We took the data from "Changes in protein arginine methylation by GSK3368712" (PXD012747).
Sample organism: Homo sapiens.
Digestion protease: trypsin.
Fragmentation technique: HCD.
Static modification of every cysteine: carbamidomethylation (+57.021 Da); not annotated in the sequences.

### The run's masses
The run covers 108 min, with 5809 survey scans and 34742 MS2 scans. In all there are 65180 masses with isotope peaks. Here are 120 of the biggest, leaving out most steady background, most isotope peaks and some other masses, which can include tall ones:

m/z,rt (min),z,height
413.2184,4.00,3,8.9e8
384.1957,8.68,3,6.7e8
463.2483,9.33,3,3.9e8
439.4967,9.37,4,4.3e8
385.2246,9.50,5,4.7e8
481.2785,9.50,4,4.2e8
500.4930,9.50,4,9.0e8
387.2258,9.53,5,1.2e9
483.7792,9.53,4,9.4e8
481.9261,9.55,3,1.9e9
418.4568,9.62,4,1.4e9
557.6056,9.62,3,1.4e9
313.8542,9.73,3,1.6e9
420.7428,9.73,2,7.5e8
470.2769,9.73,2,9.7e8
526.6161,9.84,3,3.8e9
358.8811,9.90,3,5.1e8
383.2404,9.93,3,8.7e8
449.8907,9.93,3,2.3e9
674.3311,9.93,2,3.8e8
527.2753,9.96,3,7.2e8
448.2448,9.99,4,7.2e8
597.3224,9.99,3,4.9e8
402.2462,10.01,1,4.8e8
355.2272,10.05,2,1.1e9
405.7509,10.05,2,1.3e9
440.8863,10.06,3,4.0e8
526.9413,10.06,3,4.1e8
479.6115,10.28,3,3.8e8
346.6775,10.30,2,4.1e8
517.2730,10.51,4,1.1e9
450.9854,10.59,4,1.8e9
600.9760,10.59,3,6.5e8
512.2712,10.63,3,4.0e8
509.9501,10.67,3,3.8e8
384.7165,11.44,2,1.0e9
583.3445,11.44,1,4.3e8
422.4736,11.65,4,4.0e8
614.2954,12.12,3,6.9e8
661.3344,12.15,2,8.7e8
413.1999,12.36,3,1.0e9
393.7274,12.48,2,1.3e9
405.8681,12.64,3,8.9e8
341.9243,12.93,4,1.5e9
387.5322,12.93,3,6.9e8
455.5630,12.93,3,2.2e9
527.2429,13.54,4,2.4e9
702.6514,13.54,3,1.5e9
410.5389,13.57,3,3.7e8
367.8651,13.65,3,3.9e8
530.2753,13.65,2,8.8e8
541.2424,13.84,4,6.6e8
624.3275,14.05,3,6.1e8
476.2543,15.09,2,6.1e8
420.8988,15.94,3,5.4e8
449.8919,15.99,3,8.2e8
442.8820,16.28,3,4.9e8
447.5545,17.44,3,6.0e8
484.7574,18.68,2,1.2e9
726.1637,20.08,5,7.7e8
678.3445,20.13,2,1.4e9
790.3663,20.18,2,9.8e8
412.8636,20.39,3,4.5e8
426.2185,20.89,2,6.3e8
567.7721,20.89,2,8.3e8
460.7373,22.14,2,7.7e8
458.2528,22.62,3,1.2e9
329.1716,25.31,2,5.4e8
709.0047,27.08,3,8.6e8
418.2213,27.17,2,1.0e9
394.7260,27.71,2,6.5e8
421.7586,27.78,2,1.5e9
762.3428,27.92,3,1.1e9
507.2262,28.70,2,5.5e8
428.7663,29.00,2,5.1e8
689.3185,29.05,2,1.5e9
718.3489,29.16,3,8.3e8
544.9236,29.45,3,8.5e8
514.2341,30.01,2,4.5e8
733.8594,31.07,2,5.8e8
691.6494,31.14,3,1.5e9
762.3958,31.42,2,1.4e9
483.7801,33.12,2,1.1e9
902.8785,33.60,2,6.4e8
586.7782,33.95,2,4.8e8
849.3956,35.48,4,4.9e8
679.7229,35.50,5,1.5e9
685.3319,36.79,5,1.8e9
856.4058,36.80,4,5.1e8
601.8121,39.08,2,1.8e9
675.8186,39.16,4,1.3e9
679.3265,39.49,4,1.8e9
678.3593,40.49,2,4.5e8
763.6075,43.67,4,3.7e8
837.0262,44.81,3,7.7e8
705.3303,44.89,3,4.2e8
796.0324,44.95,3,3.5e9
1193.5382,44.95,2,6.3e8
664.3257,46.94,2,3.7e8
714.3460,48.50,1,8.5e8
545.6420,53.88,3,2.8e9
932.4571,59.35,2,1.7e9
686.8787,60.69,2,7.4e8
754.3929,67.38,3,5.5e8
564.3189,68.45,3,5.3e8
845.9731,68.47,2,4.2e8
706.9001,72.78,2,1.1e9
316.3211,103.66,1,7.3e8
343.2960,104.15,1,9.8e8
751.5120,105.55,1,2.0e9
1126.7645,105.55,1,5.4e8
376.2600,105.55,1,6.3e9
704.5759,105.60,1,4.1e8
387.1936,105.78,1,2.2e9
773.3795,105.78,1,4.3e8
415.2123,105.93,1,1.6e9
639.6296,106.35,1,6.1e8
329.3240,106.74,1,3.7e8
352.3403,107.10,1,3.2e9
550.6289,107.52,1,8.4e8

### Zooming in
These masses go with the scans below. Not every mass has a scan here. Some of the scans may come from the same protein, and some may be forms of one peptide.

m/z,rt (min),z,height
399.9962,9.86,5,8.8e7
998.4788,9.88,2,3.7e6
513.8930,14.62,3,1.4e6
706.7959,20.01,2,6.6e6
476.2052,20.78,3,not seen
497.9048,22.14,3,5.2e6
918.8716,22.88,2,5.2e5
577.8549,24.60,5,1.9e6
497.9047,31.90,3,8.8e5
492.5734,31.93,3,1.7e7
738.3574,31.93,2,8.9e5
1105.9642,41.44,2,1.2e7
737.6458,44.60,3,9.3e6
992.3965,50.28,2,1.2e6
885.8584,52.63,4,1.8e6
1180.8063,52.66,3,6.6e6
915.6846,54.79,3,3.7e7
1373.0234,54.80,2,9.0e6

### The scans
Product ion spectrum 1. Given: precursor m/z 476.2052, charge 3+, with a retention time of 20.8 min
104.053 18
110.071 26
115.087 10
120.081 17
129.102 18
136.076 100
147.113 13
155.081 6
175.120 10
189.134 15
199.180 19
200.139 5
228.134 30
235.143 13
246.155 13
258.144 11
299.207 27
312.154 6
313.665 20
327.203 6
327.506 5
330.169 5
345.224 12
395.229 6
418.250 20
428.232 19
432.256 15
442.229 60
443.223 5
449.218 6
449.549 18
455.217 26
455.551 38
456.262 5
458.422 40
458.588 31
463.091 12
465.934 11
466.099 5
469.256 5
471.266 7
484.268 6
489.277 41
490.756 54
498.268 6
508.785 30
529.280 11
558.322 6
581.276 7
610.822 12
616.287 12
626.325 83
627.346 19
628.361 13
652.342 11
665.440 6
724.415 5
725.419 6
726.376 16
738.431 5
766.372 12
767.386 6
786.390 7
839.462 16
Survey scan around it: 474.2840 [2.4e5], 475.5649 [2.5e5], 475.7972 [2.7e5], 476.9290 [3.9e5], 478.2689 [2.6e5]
Fragment ions:
189.134	y1
246.155	y2
345.224	y3
432.256	y4
489.277	y5
652.342	y6
471.266	y5-H2O
104.053	imm M
136.076	imm Y
Peptide candidates:
#1 DGMDNQGGYGSVGR(me) (high, 99%)

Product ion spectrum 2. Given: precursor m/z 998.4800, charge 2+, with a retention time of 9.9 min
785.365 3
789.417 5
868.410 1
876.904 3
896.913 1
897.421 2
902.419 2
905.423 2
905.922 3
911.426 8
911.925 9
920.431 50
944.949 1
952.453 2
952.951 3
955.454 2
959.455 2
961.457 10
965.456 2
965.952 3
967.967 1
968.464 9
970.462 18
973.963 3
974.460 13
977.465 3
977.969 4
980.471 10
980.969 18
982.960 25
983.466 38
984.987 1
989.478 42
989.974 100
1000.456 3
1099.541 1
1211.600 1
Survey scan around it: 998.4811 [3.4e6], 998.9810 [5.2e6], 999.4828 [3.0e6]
Fragment ions:
785.365	y9
911.426	b9
968.464	b10
1211.600	b12
902.419	b20-H2O 2+
989.478	parent-H2O 2+
989.974	parent-NH3 2+
Peptide candidates:
#1 AYSSFGGGR(me2)GSRGSAGGHGSR (very low, 20%)
#2 AYSSFGGGRGSR(me2)GSAGGHGSR (very low, 15%)
The fragments leave the site open.

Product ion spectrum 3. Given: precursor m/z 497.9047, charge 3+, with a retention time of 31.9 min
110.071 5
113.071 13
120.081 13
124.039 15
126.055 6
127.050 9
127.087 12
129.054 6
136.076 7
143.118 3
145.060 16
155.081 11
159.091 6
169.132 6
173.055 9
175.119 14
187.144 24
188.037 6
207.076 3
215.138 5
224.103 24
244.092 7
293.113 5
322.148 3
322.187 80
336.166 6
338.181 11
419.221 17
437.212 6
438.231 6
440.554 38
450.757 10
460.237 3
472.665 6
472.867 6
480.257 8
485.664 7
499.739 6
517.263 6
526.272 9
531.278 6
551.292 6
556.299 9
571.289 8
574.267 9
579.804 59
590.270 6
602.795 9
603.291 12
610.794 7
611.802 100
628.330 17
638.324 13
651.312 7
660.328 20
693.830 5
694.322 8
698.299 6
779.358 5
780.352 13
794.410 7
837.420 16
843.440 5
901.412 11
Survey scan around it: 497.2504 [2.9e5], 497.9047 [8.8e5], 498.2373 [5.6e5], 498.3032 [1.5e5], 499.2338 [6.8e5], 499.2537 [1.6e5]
Fragment ions:
175.119	y1
322.187	y2
437.212	y3
698.299	y5
611.802	y10 2+
660.328	y11 2+
440.554	y11 3+
173.055	b2
794.410	b8
579.804	y10-CH4SO 2+
602.795	y10-H2O 2+
603.291	y10-NH3 2+
628.330	y11-CH4SO 2+
145.060	a2
120.081	imm F
Peptide candidates:
#1 DGPPLR(me)GSNM(ox)DFR (high, 98%)

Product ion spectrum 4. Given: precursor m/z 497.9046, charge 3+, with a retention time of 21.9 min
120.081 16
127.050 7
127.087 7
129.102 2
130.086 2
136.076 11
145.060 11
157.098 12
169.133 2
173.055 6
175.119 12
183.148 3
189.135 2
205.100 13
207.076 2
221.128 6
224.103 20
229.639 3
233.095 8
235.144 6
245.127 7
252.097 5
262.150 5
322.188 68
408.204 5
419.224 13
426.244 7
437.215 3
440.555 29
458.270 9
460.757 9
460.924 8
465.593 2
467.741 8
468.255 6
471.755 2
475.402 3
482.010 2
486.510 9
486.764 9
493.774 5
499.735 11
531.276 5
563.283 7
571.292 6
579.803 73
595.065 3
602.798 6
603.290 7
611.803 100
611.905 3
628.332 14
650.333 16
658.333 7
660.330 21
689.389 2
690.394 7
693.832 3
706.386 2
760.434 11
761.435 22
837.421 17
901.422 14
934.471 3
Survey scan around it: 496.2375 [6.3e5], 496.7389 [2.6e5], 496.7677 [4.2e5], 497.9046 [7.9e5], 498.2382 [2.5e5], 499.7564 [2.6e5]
Same precursor as scan 3, but 10 min earlier. Shared peaks include that scan's b2, y1, y2, y3, y10 2+, y11 2+ and y11 3+.
Fragment ions:
175.119	y1
322.188	y2
437.215	y3
563.283	y9 2+
611.803	y10 2+
408.204	y10 3+
660.330	y11 2+
440.555	y11 3+
173.055	b2
531.276	y9-CH4SO 2+
579.803	y10-CH4SO 2+
602.798	y10-H2O 2+
603.290	y10-NH3 2+
628.332	y11-CH4SO 2+
252.097	b3-H2O
145.060	a2
120.081	imm F
Peptide candidates:
#1 DGPPLR(me)GSNM(ox)DFR (high, 99%)

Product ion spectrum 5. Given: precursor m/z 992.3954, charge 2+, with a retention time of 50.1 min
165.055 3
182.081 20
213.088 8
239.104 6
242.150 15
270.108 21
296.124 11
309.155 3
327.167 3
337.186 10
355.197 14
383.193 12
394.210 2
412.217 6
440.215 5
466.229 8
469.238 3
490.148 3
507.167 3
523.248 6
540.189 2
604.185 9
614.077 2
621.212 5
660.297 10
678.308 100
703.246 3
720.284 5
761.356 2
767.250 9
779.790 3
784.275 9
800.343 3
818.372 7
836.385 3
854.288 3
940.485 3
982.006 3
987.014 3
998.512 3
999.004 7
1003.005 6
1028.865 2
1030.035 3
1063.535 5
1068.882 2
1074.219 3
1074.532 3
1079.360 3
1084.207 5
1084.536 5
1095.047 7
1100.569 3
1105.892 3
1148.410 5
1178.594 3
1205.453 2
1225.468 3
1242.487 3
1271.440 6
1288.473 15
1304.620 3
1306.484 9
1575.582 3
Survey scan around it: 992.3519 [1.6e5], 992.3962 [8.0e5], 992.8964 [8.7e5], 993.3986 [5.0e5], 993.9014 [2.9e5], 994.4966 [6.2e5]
Fragment ions:
182.081	y1
239.104	y2
296.124	y3
466.229	y5
678.308	y7
836.385	y9
507.167	b5
621.212	b6
784.275	b7
1148.410	b11
1306.484	b13
1575.582	b16
660.297	y7-H2O
818.372	y9-H2O
604.185	b6-NH3
767.250	b7-NH3
854.288	b8-NH3
1242.487	b13-CH4SO
1288.473	b13-H2O
213.088	internal PD
270.108	internal PDG
383.193	internal PDGL
440.215	internal PDGLG
Peptide candidates:
#1 MGM(ox)GNNYSGGYGTPDGLGGY (medium, 80%)
#2 M(ox)GMGNNYSGGYGTPDGLGGY (very low, 15%)
The fragments leave the site open.

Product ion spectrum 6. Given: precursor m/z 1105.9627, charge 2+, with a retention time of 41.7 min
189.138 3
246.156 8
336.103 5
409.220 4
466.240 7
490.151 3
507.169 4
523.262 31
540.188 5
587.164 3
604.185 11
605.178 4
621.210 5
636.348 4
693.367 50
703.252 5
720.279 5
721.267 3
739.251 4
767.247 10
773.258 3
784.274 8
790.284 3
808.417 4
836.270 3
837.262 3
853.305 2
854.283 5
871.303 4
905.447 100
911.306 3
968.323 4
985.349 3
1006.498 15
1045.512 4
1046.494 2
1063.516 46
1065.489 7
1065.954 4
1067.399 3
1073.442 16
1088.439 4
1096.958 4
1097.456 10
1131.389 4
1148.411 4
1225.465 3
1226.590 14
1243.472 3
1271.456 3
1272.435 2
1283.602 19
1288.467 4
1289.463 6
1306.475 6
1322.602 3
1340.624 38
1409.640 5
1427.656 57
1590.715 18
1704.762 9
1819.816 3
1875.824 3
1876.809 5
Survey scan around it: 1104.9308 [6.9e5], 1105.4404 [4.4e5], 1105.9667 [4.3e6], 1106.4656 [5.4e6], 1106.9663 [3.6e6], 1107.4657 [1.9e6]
Fragment ions:
246.156	y2
409.220	y3
466.240	y4
523.262	y5
636.348	y6
693.367	y7
905.447	y9
1006.498	y10
1063.516	y11
1226.590	y12
1283.602	y13
1340.624	y14
1427.656	y15
1590.715	y16
1704.762	y17
1875.824	y19
336.103	b3
507.169	b5
621.210	b6
784.274	b7
871.303	b8
985.349	b10
1148.411	b11
1306.475	b13
1045.512	y11-H2O
1046.494	y11-NH3
1322.602	y14-H2O
1409.640	y15-H2O
604.185	b6-NH3
720.279	b7-CH4SO
767.247	b7-NH3
854.283	b8-NH3
911.306	b9-NH3
968.323	b10-NH3
1131.389	b11-NH3
1288.467	b13-H2O
1289.463	b13-NH3
1096.958	parent-H2O 2+
1097.456	parent-NH3 2+
Peptide candidates:
#1 MGM(ox)GNNYSGGYGTPDGLGGYGR(me) (medium, 75%)
#2 M(ox)GMGNNYSGGYGTPDGLGGYGR(me) (very low, 20%)
The fragments leave the site open.

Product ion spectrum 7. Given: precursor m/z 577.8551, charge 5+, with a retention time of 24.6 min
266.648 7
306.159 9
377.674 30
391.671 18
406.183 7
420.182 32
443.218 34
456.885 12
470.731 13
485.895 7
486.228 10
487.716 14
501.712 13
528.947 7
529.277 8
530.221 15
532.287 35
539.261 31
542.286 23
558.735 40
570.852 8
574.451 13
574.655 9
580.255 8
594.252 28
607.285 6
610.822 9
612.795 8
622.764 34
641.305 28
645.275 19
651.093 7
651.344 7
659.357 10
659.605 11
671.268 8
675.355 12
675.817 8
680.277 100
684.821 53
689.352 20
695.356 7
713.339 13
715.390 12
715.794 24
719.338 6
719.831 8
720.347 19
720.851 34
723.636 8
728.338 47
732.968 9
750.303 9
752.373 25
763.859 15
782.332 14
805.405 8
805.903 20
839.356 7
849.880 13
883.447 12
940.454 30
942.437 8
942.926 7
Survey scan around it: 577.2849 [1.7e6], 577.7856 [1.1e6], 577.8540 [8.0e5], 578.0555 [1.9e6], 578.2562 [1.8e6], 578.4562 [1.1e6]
Fragment ions:
306.159	y2
443.218	y3
542.286	y4
689.352	y5
940.454	y8
470.731	y8 2+
539.261	y9 2+
612.795	y10 2+
641.305	y11 2+
684.821	y12 2+
456.885	y12 3+
728.338	y13 2+
485.895	y13 3+
763.859	y14 2+
849.880	y16 2+
645.275	b7
782.332	b8
391.671	b8 2+
839.356	b9
420.182	b9 2+
501.712	b10 2+
530.221	b11 2+
558.735	b12 2+
594.252	b13 2+
622.764	b14 2+
680.277	b15 2+
715.794	b16 2+
732.968	b24 3+
675.817	y12-H2O 2+
719.338	y13-H2O 2+
671.268	b15-H2O 2+
750.303	b17-H2O 2+
574.451	parent-NH3 5+
486.228	y13 3+ isotope
574.655	parent-NH3 5+ isotope
Peptide candidates:
#1 DGR(me)GMGGHGYGGAGDASSGFHGGHFVHMR (high, 99%)

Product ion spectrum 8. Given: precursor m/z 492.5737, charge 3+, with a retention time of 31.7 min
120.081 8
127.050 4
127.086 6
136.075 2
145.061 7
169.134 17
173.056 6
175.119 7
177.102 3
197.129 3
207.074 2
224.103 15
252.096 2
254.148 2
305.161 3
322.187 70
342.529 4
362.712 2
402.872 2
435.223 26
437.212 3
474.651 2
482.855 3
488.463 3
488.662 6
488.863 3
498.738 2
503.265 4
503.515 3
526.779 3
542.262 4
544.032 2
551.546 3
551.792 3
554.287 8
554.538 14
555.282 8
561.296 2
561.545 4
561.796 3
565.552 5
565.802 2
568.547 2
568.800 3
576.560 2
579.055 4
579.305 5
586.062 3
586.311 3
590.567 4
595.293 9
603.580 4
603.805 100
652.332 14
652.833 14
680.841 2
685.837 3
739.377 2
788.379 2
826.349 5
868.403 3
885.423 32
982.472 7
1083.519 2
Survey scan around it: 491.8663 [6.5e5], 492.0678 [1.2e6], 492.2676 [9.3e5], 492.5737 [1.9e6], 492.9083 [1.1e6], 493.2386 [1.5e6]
Relative to scan 4, the neutral mass is about 15.99 Da lighter. Recurring here: scan 4's b2, y1, y2 and y3. Moved by the same mass, divided by the ion's charge: that scan's y9 2+ to 555.282, y10 2+ to 603.805, y10 3+ to 402.872, y11 2+ to 652.332, y11 3+ to 435.223.
Fragment ions:
175.119	y1
322.187	y2
437.212	y3
826.349	y7
498.738	y8 2+
555.282	y9 2+
603.805	y10 2+
402.872	y10 3+
652.332	y11 2+
435.223	y11 3+
680.841	y12 2+
173.056	b2
305.161	y2-NH3
595.293	y10-NH3 2+
252.096	b3-H2O
145.061	a2
120.081	imm F
652.833	y11 2+ isotope
Peptide candidates:
#1 DGPPLR(me)GSNMDFR (high, 99%)

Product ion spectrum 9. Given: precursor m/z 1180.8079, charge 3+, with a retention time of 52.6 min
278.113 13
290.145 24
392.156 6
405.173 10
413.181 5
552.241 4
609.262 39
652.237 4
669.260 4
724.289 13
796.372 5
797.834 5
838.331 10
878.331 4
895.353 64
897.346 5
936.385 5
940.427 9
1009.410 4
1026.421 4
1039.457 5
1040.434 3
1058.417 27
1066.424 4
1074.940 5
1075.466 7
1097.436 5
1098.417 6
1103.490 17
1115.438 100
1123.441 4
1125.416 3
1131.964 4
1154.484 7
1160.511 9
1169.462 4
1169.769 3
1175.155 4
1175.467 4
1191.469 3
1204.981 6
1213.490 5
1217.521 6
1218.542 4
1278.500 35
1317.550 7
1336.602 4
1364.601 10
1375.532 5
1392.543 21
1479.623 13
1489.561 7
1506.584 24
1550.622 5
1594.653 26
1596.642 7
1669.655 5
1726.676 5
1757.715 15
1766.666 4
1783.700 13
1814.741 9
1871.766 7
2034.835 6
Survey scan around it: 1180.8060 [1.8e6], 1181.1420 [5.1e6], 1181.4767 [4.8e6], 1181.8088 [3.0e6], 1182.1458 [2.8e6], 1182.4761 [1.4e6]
Fragment ions:
290.145	y2
405.173	y3
552.241	y4
609.262	y5
724.289	y6
838.331	y7
895.353	y8
1058.417	y9
1115.438	y10
1278.500	y11
1392.543	y12
1506.584	y13
1669.655	y14
1726.676	y15
1783.700	y16
1550.622	y29 2+
278.113	b3
796.372	b8
940.427	b10
1103.490	b11
1160.511	b12
1217.521	b13
1364.601	b14
1479.623	b15
1594.653	b16
797.834	b16 2+
1757.715	b17
1814.741	b18
1871.766	b19
936.385	b19 2+
2034.835	b20
1074.940	b21 2+
1131.964	b22 2+
1213.490	b23 2+
878.331	y8-NH3
1097.436	y10-H2O
1098.417	y10-NH3
1489.561	y13-NH3
1766.666	y16-NH3
1009.410	b20-NH3 2+
1066.424	b21-NH3 2+
1123.441	b22-NH3 2+
1204.981	b23-NH3 2+
1336.602	a14
392.156	internal YNN
Peptide candidates:
#1 GGYYGAGR(me)GSYGGFDDYGGYNNYGYGNDGFDDR (high, 99%)

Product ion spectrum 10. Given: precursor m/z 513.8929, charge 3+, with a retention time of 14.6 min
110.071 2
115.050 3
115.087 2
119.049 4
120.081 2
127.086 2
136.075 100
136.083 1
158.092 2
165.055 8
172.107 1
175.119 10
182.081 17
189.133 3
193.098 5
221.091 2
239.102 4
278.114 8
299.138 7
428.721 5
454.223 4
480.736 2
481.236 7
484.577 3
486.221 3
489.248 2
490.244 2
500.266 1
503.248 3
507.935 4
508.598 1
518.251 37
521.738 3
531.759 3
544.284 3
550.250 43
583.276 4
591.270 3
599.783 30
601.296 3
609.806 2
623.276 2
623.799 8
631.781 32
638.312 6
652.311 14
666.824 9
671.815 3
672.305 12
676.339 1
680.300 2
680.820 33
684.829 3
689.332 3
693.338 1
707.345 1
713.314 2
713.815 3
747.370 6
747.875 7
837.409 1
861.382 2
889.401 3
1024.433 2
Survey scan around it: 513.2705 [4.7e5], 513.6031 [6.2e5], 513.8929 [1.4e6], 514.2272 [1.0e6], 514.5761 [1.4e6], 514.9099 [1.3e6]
Fragment ions:
175.119	y1
486.221	y8 2+
521.738	y9 2+
550.250	y10 2+
631.781	y11 2+
713.314	y12 2+
115.050	b2
278.114	b3
158.092	y1-NH3
623.276	y5-CH4SO
680.300	y6-CH4SO
454.223	y8-CH4SO 2+
518.251	y10-CH4SO 2+
599.783	y11-CH4SO 2+
193.098	internal GY-CO
221.091	internal GY
136.075	imm Y
713.815	y12 2+ isotope
Peptide candidates:
#1 GGYYGAGR(me)GSM(ox)YDR (fairly high, 85%)

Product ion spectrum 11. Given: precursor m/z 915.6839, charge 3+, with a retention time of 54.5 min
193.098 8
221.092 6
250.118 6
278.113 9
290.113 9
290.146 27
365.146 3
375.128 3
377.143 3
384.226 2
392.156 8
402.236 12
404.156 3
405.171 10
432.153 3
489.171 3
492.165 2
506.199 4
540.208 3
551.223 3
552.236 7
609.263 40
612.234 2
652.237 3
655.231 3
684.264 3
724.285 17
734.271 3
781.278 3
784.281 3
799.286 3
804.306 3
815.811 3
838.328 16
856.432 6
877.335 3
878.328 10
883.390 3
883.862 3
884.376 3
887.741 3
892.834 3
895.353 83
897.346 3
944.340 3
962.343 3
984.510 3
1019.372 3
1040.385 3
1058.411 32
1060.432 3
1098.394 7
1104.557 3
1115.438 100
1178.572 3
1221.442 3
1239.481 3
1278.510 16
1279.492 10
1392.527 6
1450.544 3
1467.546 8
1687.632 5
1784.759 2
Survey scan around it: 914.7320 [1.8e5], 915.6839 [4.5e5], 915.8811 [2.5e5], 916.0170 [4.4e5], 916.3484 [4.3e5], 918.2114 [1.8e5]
Relative to scan 9, this peptide measures about 795.37 Da lighter. Recurring here: scan 9's y5, y6, y7, y8, y9, y10, y11 and y12. Shifted by that mass: that scan's b12 to 365.146 (b4 here), b15 to 684.264 (b7 here), b16 to 799.286 (b8 here), b17 to 962.343 (b9 here), b18 to 1019.372 (b10 here).
Fragment ions:
290.146	y2
405.171	y3
552.236	y4
609.263	y5
724.285	y6
838.328	y7
895.353	y8
1058.411	y9
1115.438	y10
1278.510	y11
1392.527	y12
365.146	b4
684.264	b7
799.286	b8
962.343	b9
1019.372	b10
1467.546	b14
1687.632	b16
877.335	y8-H2O
878.328	y8-NH3
1098.394	y10-NH3
290.113	b3-H2O
404.156	b5-H2O
551.223	b6-H2O
781.278	b8-H2O
944.340	b9-H2O
1221.442	b12-H2O
193.098	internal YG-CO
221.092	internal YG
250.118	internal YN-CO
278.113	internal YN
377.143	internal GGFD
392.156	internal YNN
Peptide candidates:
#1 GSYGGFDDYGGYNNYGYGNDGFDDR (high, 99%)

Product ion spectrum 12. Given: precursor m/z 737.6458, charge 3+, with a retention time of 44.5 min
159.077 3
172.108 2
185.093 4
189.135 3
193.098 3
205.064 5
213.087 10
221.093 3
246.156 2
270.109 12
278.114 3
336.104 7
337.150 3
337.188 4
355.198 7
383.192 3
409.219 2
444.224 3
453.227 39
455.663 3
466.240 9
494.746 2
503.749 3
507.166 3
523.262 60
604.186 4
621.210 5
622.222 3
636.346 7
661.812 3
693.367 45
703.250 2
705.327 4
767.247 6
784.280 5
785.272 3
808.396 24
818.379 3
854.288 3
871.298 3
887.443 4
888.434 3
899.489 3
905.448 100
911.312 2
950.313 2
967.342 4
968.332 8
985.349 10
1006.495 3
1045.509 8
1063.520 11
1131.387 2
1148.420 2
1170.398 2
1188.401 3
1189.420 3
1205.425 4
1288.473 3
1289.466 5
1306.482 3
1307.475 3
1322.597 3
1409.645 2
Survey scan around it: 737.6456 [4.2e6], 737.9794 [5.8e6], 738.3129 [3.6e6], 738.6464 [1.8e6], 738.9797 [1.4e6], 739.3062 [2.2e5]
Fragment ions:
189.135	y1
246.156	y2
409.219	y3
466.240	y4
523.262	y5
636.346	y6
693.367	y7
808.396	y8
905.448	y9
453.227	y9 2+
1006.495	y10
503.749	y10 2+
1063.520	y11
205.064	b2
336.104	b3
507.166	b5
621.210	b6
784.280	b7
871.298	b8
985.349	b10
1148.420	b11
1205.425	b12
1306.482	b13
172.108	y1-NH3
887.443	y9-H2O
444.224	y9-H2O 2+
494.746	y10-H2O 2+
1045.509	y11-H2O
1322.597	y14-H2O
661.812	y14-H2O 2+
1409.645	y15-H2O
705.327	y15-H2O 2+
604.186	b6-NH3
767.247	b7-NH3
854.288	b8-NH3
911.312	b9-NH3
967.342	b10-H2O
968.332	b10-NH3
1131.387	b11-NH3
1188.401	b12-NH3
1288.473	b13-H2O
1289.466	b13-NH3
159.077	internal GT
185.093	internal PD-CO
193.098	internal GY-CO
213.087	internal PD
221.093	internal GY
270.109	internal PDG
278.114	internal NY
383.192	internal PDGL
1307.475	b13 isotope
Peptide candidates:
#1 M(ox)GMGNNYSGGYGTPDGLGGYGR(me) (fairly high, 85%)
#2 MGM(ox)GNNYSGGYGTPDGLGGYGR(me) (very low, 10%)
The fragments leave the site open.

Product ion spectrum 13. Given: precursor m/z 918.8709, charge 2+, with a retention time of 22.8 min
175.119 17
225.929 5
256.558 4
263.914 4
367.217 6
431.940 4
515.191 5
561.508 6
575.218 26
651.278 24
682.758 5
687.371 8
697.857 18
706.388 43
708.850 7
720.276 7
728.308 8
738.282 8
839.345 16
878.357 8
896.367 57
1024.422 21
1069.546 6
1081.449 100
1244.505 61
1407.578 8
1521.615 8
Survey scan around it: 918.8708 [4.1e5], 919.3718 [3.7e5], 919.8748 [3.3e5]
Fragment ions:
175.119	y1
651.278	y6
839.345	y8
896.367	y9
1024.422	y10
1081.449	y11
1244.505	y12
1407.578	y13
1521.615	y15
878.357	y9-H2O
575.218	b8-H2O
738.282	b9-H2O
Peptide candidates:
#1 GGGGSGGYYGQGGMSGGGW(diox)R (very low, 35%)

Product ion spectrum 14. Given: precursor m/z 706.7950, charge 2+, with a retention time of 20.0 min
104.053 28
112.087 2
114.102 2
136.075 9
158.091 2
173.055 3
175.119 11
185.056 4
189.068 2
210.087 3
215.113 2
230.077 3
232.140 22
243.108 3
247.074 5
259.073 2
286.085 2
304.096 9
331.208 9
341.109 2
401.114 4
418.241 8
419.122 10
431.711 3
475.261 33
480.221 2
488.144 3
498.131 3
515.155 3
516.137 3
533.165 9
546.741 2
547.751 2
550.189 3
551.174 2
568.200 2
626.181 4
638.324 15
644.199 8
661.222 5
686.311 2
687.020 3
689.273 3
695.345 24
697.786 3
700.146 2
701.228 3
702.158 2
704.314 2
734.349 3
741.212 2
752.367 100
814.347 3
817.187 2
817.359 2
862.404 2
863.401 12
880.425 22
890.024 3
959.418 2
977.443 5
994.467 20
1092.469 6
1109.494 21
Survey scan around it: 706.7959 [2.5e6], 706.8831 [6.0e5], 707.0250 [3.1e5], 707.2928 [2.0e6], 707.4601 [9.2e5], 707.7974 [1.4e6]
Against scan 1, the neutral mass is about 14.02 Da lighter. Moved by the same mass: scan 1's y1 to 175.119, y2 to 232.140, y3 to 331.208, y4 to 418.241, y5 to 475.261.
Fragment ions:
175.119	y1
232.140	y2
331.208	y3
418.241	y4
475.261	y5
638.324	y6
695.345	y7
752.367	y8
880.425	y9
994.467	y10
1109.494	y11
173.055	b2
304.096	b3
419.122	b4
533.165	b5
661.222	b6
158.091	y1-NH3
215.113	y2-NH3
734.349	y8-H2O
863.401	y9-NH3
431.711	y9-H2O 2+
977.443	y10-NH3
1092.469	y11-NH3
546.741	y11-NH3 2+
286.085	b3-H2O
401.114	b4-H2O
515.155	b5-H2O
516.137	b5-NH3
644.199	b6-NH3
697.786	parent-H2O 2+
189.068	internal GM
230.077	internal DN
243.108	internal NQ
247.074	internal MD
104.053	imm M
112.087	imm R-NH3
136.075	imm Y
Peptide candidates:
#1 DGMDNQGGYGSVGR (high, 99%)

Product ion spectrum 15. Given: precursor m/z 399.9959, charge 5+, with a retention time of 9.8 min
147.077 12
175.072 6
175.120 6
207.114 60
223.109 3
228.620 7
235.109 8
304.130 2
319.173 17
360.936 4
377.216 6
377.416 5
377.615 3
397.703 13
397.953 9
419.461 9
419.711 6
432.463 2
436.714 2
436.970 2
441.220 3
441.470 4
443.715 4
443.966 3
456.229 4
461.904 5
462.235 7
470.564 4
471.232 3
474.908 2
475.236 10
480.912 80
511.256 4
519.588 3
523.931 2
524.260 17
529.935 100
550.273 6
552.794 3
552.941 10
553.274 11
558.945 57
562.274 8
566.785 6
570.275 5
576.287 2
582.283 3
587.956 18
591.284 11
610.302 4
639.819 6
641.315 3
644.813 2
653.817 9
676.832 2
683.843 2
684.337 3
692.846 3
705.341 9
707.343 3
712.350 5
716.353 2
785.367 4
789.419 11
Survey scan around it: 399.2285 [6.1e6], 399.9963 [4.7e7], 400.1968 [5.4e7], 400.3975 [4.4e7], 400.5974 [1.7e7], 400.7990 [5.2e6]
Fragment ions:
175.120	y1
319.173	y3
456.229	y4
228.620	y4 2+
570.275	y6
641.315	y7
785.367	y9
461.904	y15 3+
480.912	y16 3+
529.935	y17 3+
558.945	y18 3+
587.956	y19 3+
235.109	b2
462.235	y10-H2O 2+
683.843	y15-NH3 2+
712.350	y16-NH3 2+
304.130	b3-H2O
207.114	a2
147.077	internal SS-CO
175.072	internal SS
Peptide candidates:
#1 AYSSFGGGR(me2)GSRGSAGGHGSR (low, 45%)
#2 AYSSFGGGRGSR(me2)GSAGGHGSR (very low, 35%)
The fragments leave the site open.

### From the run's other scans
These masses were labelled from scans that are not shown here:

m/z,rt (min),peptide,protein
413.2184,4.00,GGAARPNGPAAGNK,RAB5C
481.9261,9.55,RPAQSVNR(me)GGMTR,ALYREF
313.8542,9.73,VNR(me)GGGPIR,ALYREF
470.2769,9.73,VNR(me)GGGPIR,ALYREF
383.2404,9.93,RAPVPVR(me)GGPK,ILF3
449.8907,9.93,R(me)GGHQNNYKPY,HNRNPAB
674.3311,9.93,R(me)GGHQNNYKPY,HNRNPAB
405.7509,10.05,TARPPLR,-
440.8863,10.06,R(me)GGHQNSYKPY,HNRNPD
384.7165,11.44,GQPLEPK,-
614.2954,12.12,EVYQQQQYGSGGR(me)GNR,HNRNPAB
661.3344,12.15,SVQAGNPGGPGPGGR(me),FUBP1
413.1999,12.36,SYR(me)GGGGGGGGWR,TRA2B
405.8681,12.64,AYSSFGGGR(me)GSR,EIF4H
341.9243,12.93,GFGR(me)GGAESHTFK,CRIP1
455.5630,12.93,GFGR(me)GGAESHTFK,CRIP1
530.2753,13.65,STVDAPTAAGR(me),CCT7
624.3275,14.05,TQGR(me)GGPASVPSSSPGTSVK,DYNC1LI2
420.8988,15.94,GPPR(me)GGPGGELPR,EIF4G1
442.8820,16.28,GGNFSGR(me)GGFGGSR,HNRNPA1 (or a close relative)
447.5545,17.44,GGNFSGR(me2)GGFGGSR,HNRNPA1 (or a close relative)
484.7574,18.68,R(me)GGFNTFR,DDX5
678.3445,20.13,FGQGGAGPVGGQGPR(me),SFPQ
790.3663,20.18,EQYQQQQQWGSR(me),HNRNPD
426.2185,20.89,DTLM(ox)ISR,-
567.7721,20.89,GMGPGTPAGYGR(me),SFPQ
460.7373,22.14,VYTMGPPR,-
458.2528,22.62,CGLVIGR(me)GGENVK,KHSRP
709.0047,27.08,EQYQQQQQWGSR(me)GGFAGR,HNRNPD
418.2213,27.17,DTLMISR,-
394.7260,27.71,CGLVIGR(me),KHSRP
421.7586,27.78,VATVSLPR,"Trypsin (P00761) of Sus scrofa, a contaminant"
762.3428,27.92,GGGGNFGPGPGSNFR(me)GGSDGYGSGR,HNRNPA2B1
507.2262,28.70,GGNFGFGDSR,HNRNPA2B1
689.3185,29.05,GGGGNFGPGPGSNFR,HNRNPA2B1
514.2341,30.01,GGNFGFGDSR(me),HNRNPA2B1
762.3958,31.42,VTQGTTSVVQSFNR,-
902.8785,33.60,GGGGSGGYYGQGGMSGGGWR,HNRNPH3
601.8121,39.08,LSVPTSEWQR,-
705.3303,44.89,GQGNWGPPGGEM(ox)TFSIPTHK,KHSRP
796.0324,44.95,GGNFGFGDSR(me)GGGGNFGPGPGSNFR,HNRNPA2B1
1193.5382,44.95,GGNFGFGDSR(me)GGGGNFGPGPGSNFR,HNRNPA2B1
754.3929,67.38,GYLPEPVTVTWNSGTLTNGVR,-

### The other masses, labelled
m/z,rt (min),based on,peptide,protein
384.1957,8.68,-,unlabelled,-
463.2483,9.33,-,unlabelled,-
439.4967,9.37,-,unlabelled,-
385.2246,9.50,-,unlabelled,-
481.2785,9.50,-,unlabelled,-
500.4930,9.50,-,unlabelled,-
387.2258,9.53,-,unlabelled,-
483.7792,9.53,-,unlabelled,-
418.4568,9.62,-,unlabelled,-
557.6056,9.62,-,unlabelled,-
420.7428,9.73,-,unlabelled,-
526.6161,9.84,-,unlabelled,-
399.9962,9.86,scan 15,AYSSFGGGR(me2)GSRGSAGGHGSR (only a guess),"EIF4H, if the peptide is right"
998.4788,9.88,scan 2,AYSSFGGGR(me2)GSRGSAGGHGSR (only a guess),"EIF4H, if the peptide is right"
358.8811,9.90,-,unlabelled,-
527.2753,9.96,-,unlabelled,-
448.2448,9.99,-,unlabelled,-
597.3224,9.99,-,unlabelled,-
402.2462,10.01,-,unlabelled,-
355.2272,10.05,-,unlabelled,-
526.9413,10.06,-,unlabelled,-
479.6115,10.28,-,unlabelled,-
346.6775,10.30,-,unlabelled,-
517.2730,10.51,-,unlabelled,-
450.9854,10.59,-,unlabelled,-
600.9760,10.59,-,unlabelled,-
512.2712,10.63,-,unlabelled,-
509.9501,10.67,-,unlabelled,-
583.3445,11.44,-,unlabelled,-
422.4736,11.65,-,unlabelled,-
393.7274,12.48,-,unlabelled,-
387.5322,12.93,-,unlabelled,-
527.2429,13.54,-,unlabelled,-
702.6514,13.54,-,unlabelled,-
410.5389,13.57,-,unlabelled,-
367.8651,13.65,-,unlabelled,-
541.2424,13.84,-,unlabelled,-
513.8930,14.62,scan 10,GGYYGAGR(me)GSM(ox)YDR,HNRNPH3
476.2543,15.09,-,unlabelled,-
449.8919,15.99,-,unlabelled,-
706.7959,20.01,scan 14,DGMDNQGGYGSVGR,HNRNPH3
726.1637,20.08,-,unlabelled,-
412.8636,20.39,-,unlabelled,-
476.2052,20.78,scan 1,DGMDNQGGYGSVGR(me),HNRNPH3
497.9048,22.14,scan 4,DGPPLR(me)GSNM(ox)DFR,EIF4H
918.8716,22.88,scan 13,GGGGSGGYYGQGGMSGGGW(diox)R (only a guess),"HNRNPH3, if the peptide is right"
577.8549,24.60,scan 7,DGR(me)GMGGHGYGGAGDASSGFHGGHFVHMR,HNRNPH3
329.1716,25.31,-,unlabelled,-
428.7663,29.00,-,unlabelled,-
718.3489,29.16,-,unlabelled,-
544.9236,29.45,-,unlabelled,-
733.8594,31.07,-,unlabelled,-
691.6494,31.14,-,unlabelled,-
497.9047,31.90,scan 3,DGPPLR(me)GSNM(ox)DFR,EIF4H
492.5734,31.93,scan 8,DGPPLR(me)GSNMDFR,EIF4H
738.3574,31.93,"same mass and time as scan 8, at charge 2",DGPPLR(me)GSNMDFR,EIF4H
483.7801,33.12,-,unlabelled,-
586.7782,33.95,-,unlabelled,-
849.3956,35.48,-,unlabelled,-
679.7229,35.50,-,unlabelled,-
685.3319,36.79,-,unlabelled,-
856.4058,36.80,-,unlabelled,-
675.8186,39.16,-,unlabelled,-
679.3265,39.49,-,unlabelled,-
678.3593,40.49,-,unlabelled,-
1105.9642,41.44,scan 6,MGM(ox)GNNYSGGYGTPDGLGGYGR(me) (site uncertain),HNRNPH3
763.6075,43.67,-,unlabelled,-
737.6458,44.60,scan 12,M(ox)GMGNNYSGGYGTPDGLGGYGR(me) (site uncertain),HNRNPH3
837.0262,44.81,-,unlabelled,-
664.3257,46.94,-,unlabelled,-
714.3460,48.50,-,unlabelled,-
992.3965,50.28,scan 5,MGM(ox)GNNYSGGYGTPDGLGGY (site uncertain),HNRNPH3
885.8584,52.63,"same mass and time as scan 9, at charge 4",GGYYGAGR(me)GSYGGFDDYGGYNNYGYGNDGFDDR,a variant or close relative of HNRNPH3
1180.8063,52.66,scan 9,GGYYGAGR(me)GSYGGFDDYGGYNNYGYGNDGFDDR,a variant or close relative of HNRNPH3
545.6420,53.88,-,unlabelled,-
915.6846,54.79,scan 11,GSYGGFDDYGGYNNYGYGNDGFDDR,a variant or close relative of HNRNPH3
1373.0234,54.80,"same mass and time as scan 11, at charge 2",GSYGGFDDYGGYNNYGYGNDGFDDR,a variant or close relative of HNRNPH3
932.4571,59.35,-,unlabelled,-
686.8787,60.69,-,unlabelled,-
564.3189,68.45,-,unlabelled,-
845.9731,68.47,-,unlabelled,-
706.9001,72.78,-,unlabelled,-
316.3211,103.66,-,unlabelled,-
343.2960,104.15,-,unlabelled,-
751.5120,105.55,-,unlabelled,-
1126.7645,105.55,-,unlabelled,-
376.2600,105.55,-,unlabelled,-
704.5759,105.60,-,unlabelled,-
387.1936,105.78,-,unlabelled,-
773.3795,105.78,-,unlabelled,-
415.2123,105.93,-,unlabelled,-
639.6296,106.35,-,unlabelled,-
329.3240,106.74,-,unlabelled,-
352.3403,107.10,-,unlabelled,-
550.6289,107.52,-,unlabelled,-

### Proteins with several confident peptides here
- Scans 1, 5, 6, 7, 9, 10, 11, 12 and 14: 7 peptides of Heterogeneous nuclear ribonucleoprotein H3 (HNRNPH3, P31942) or of its close relatives. Scan 13 may belong here too.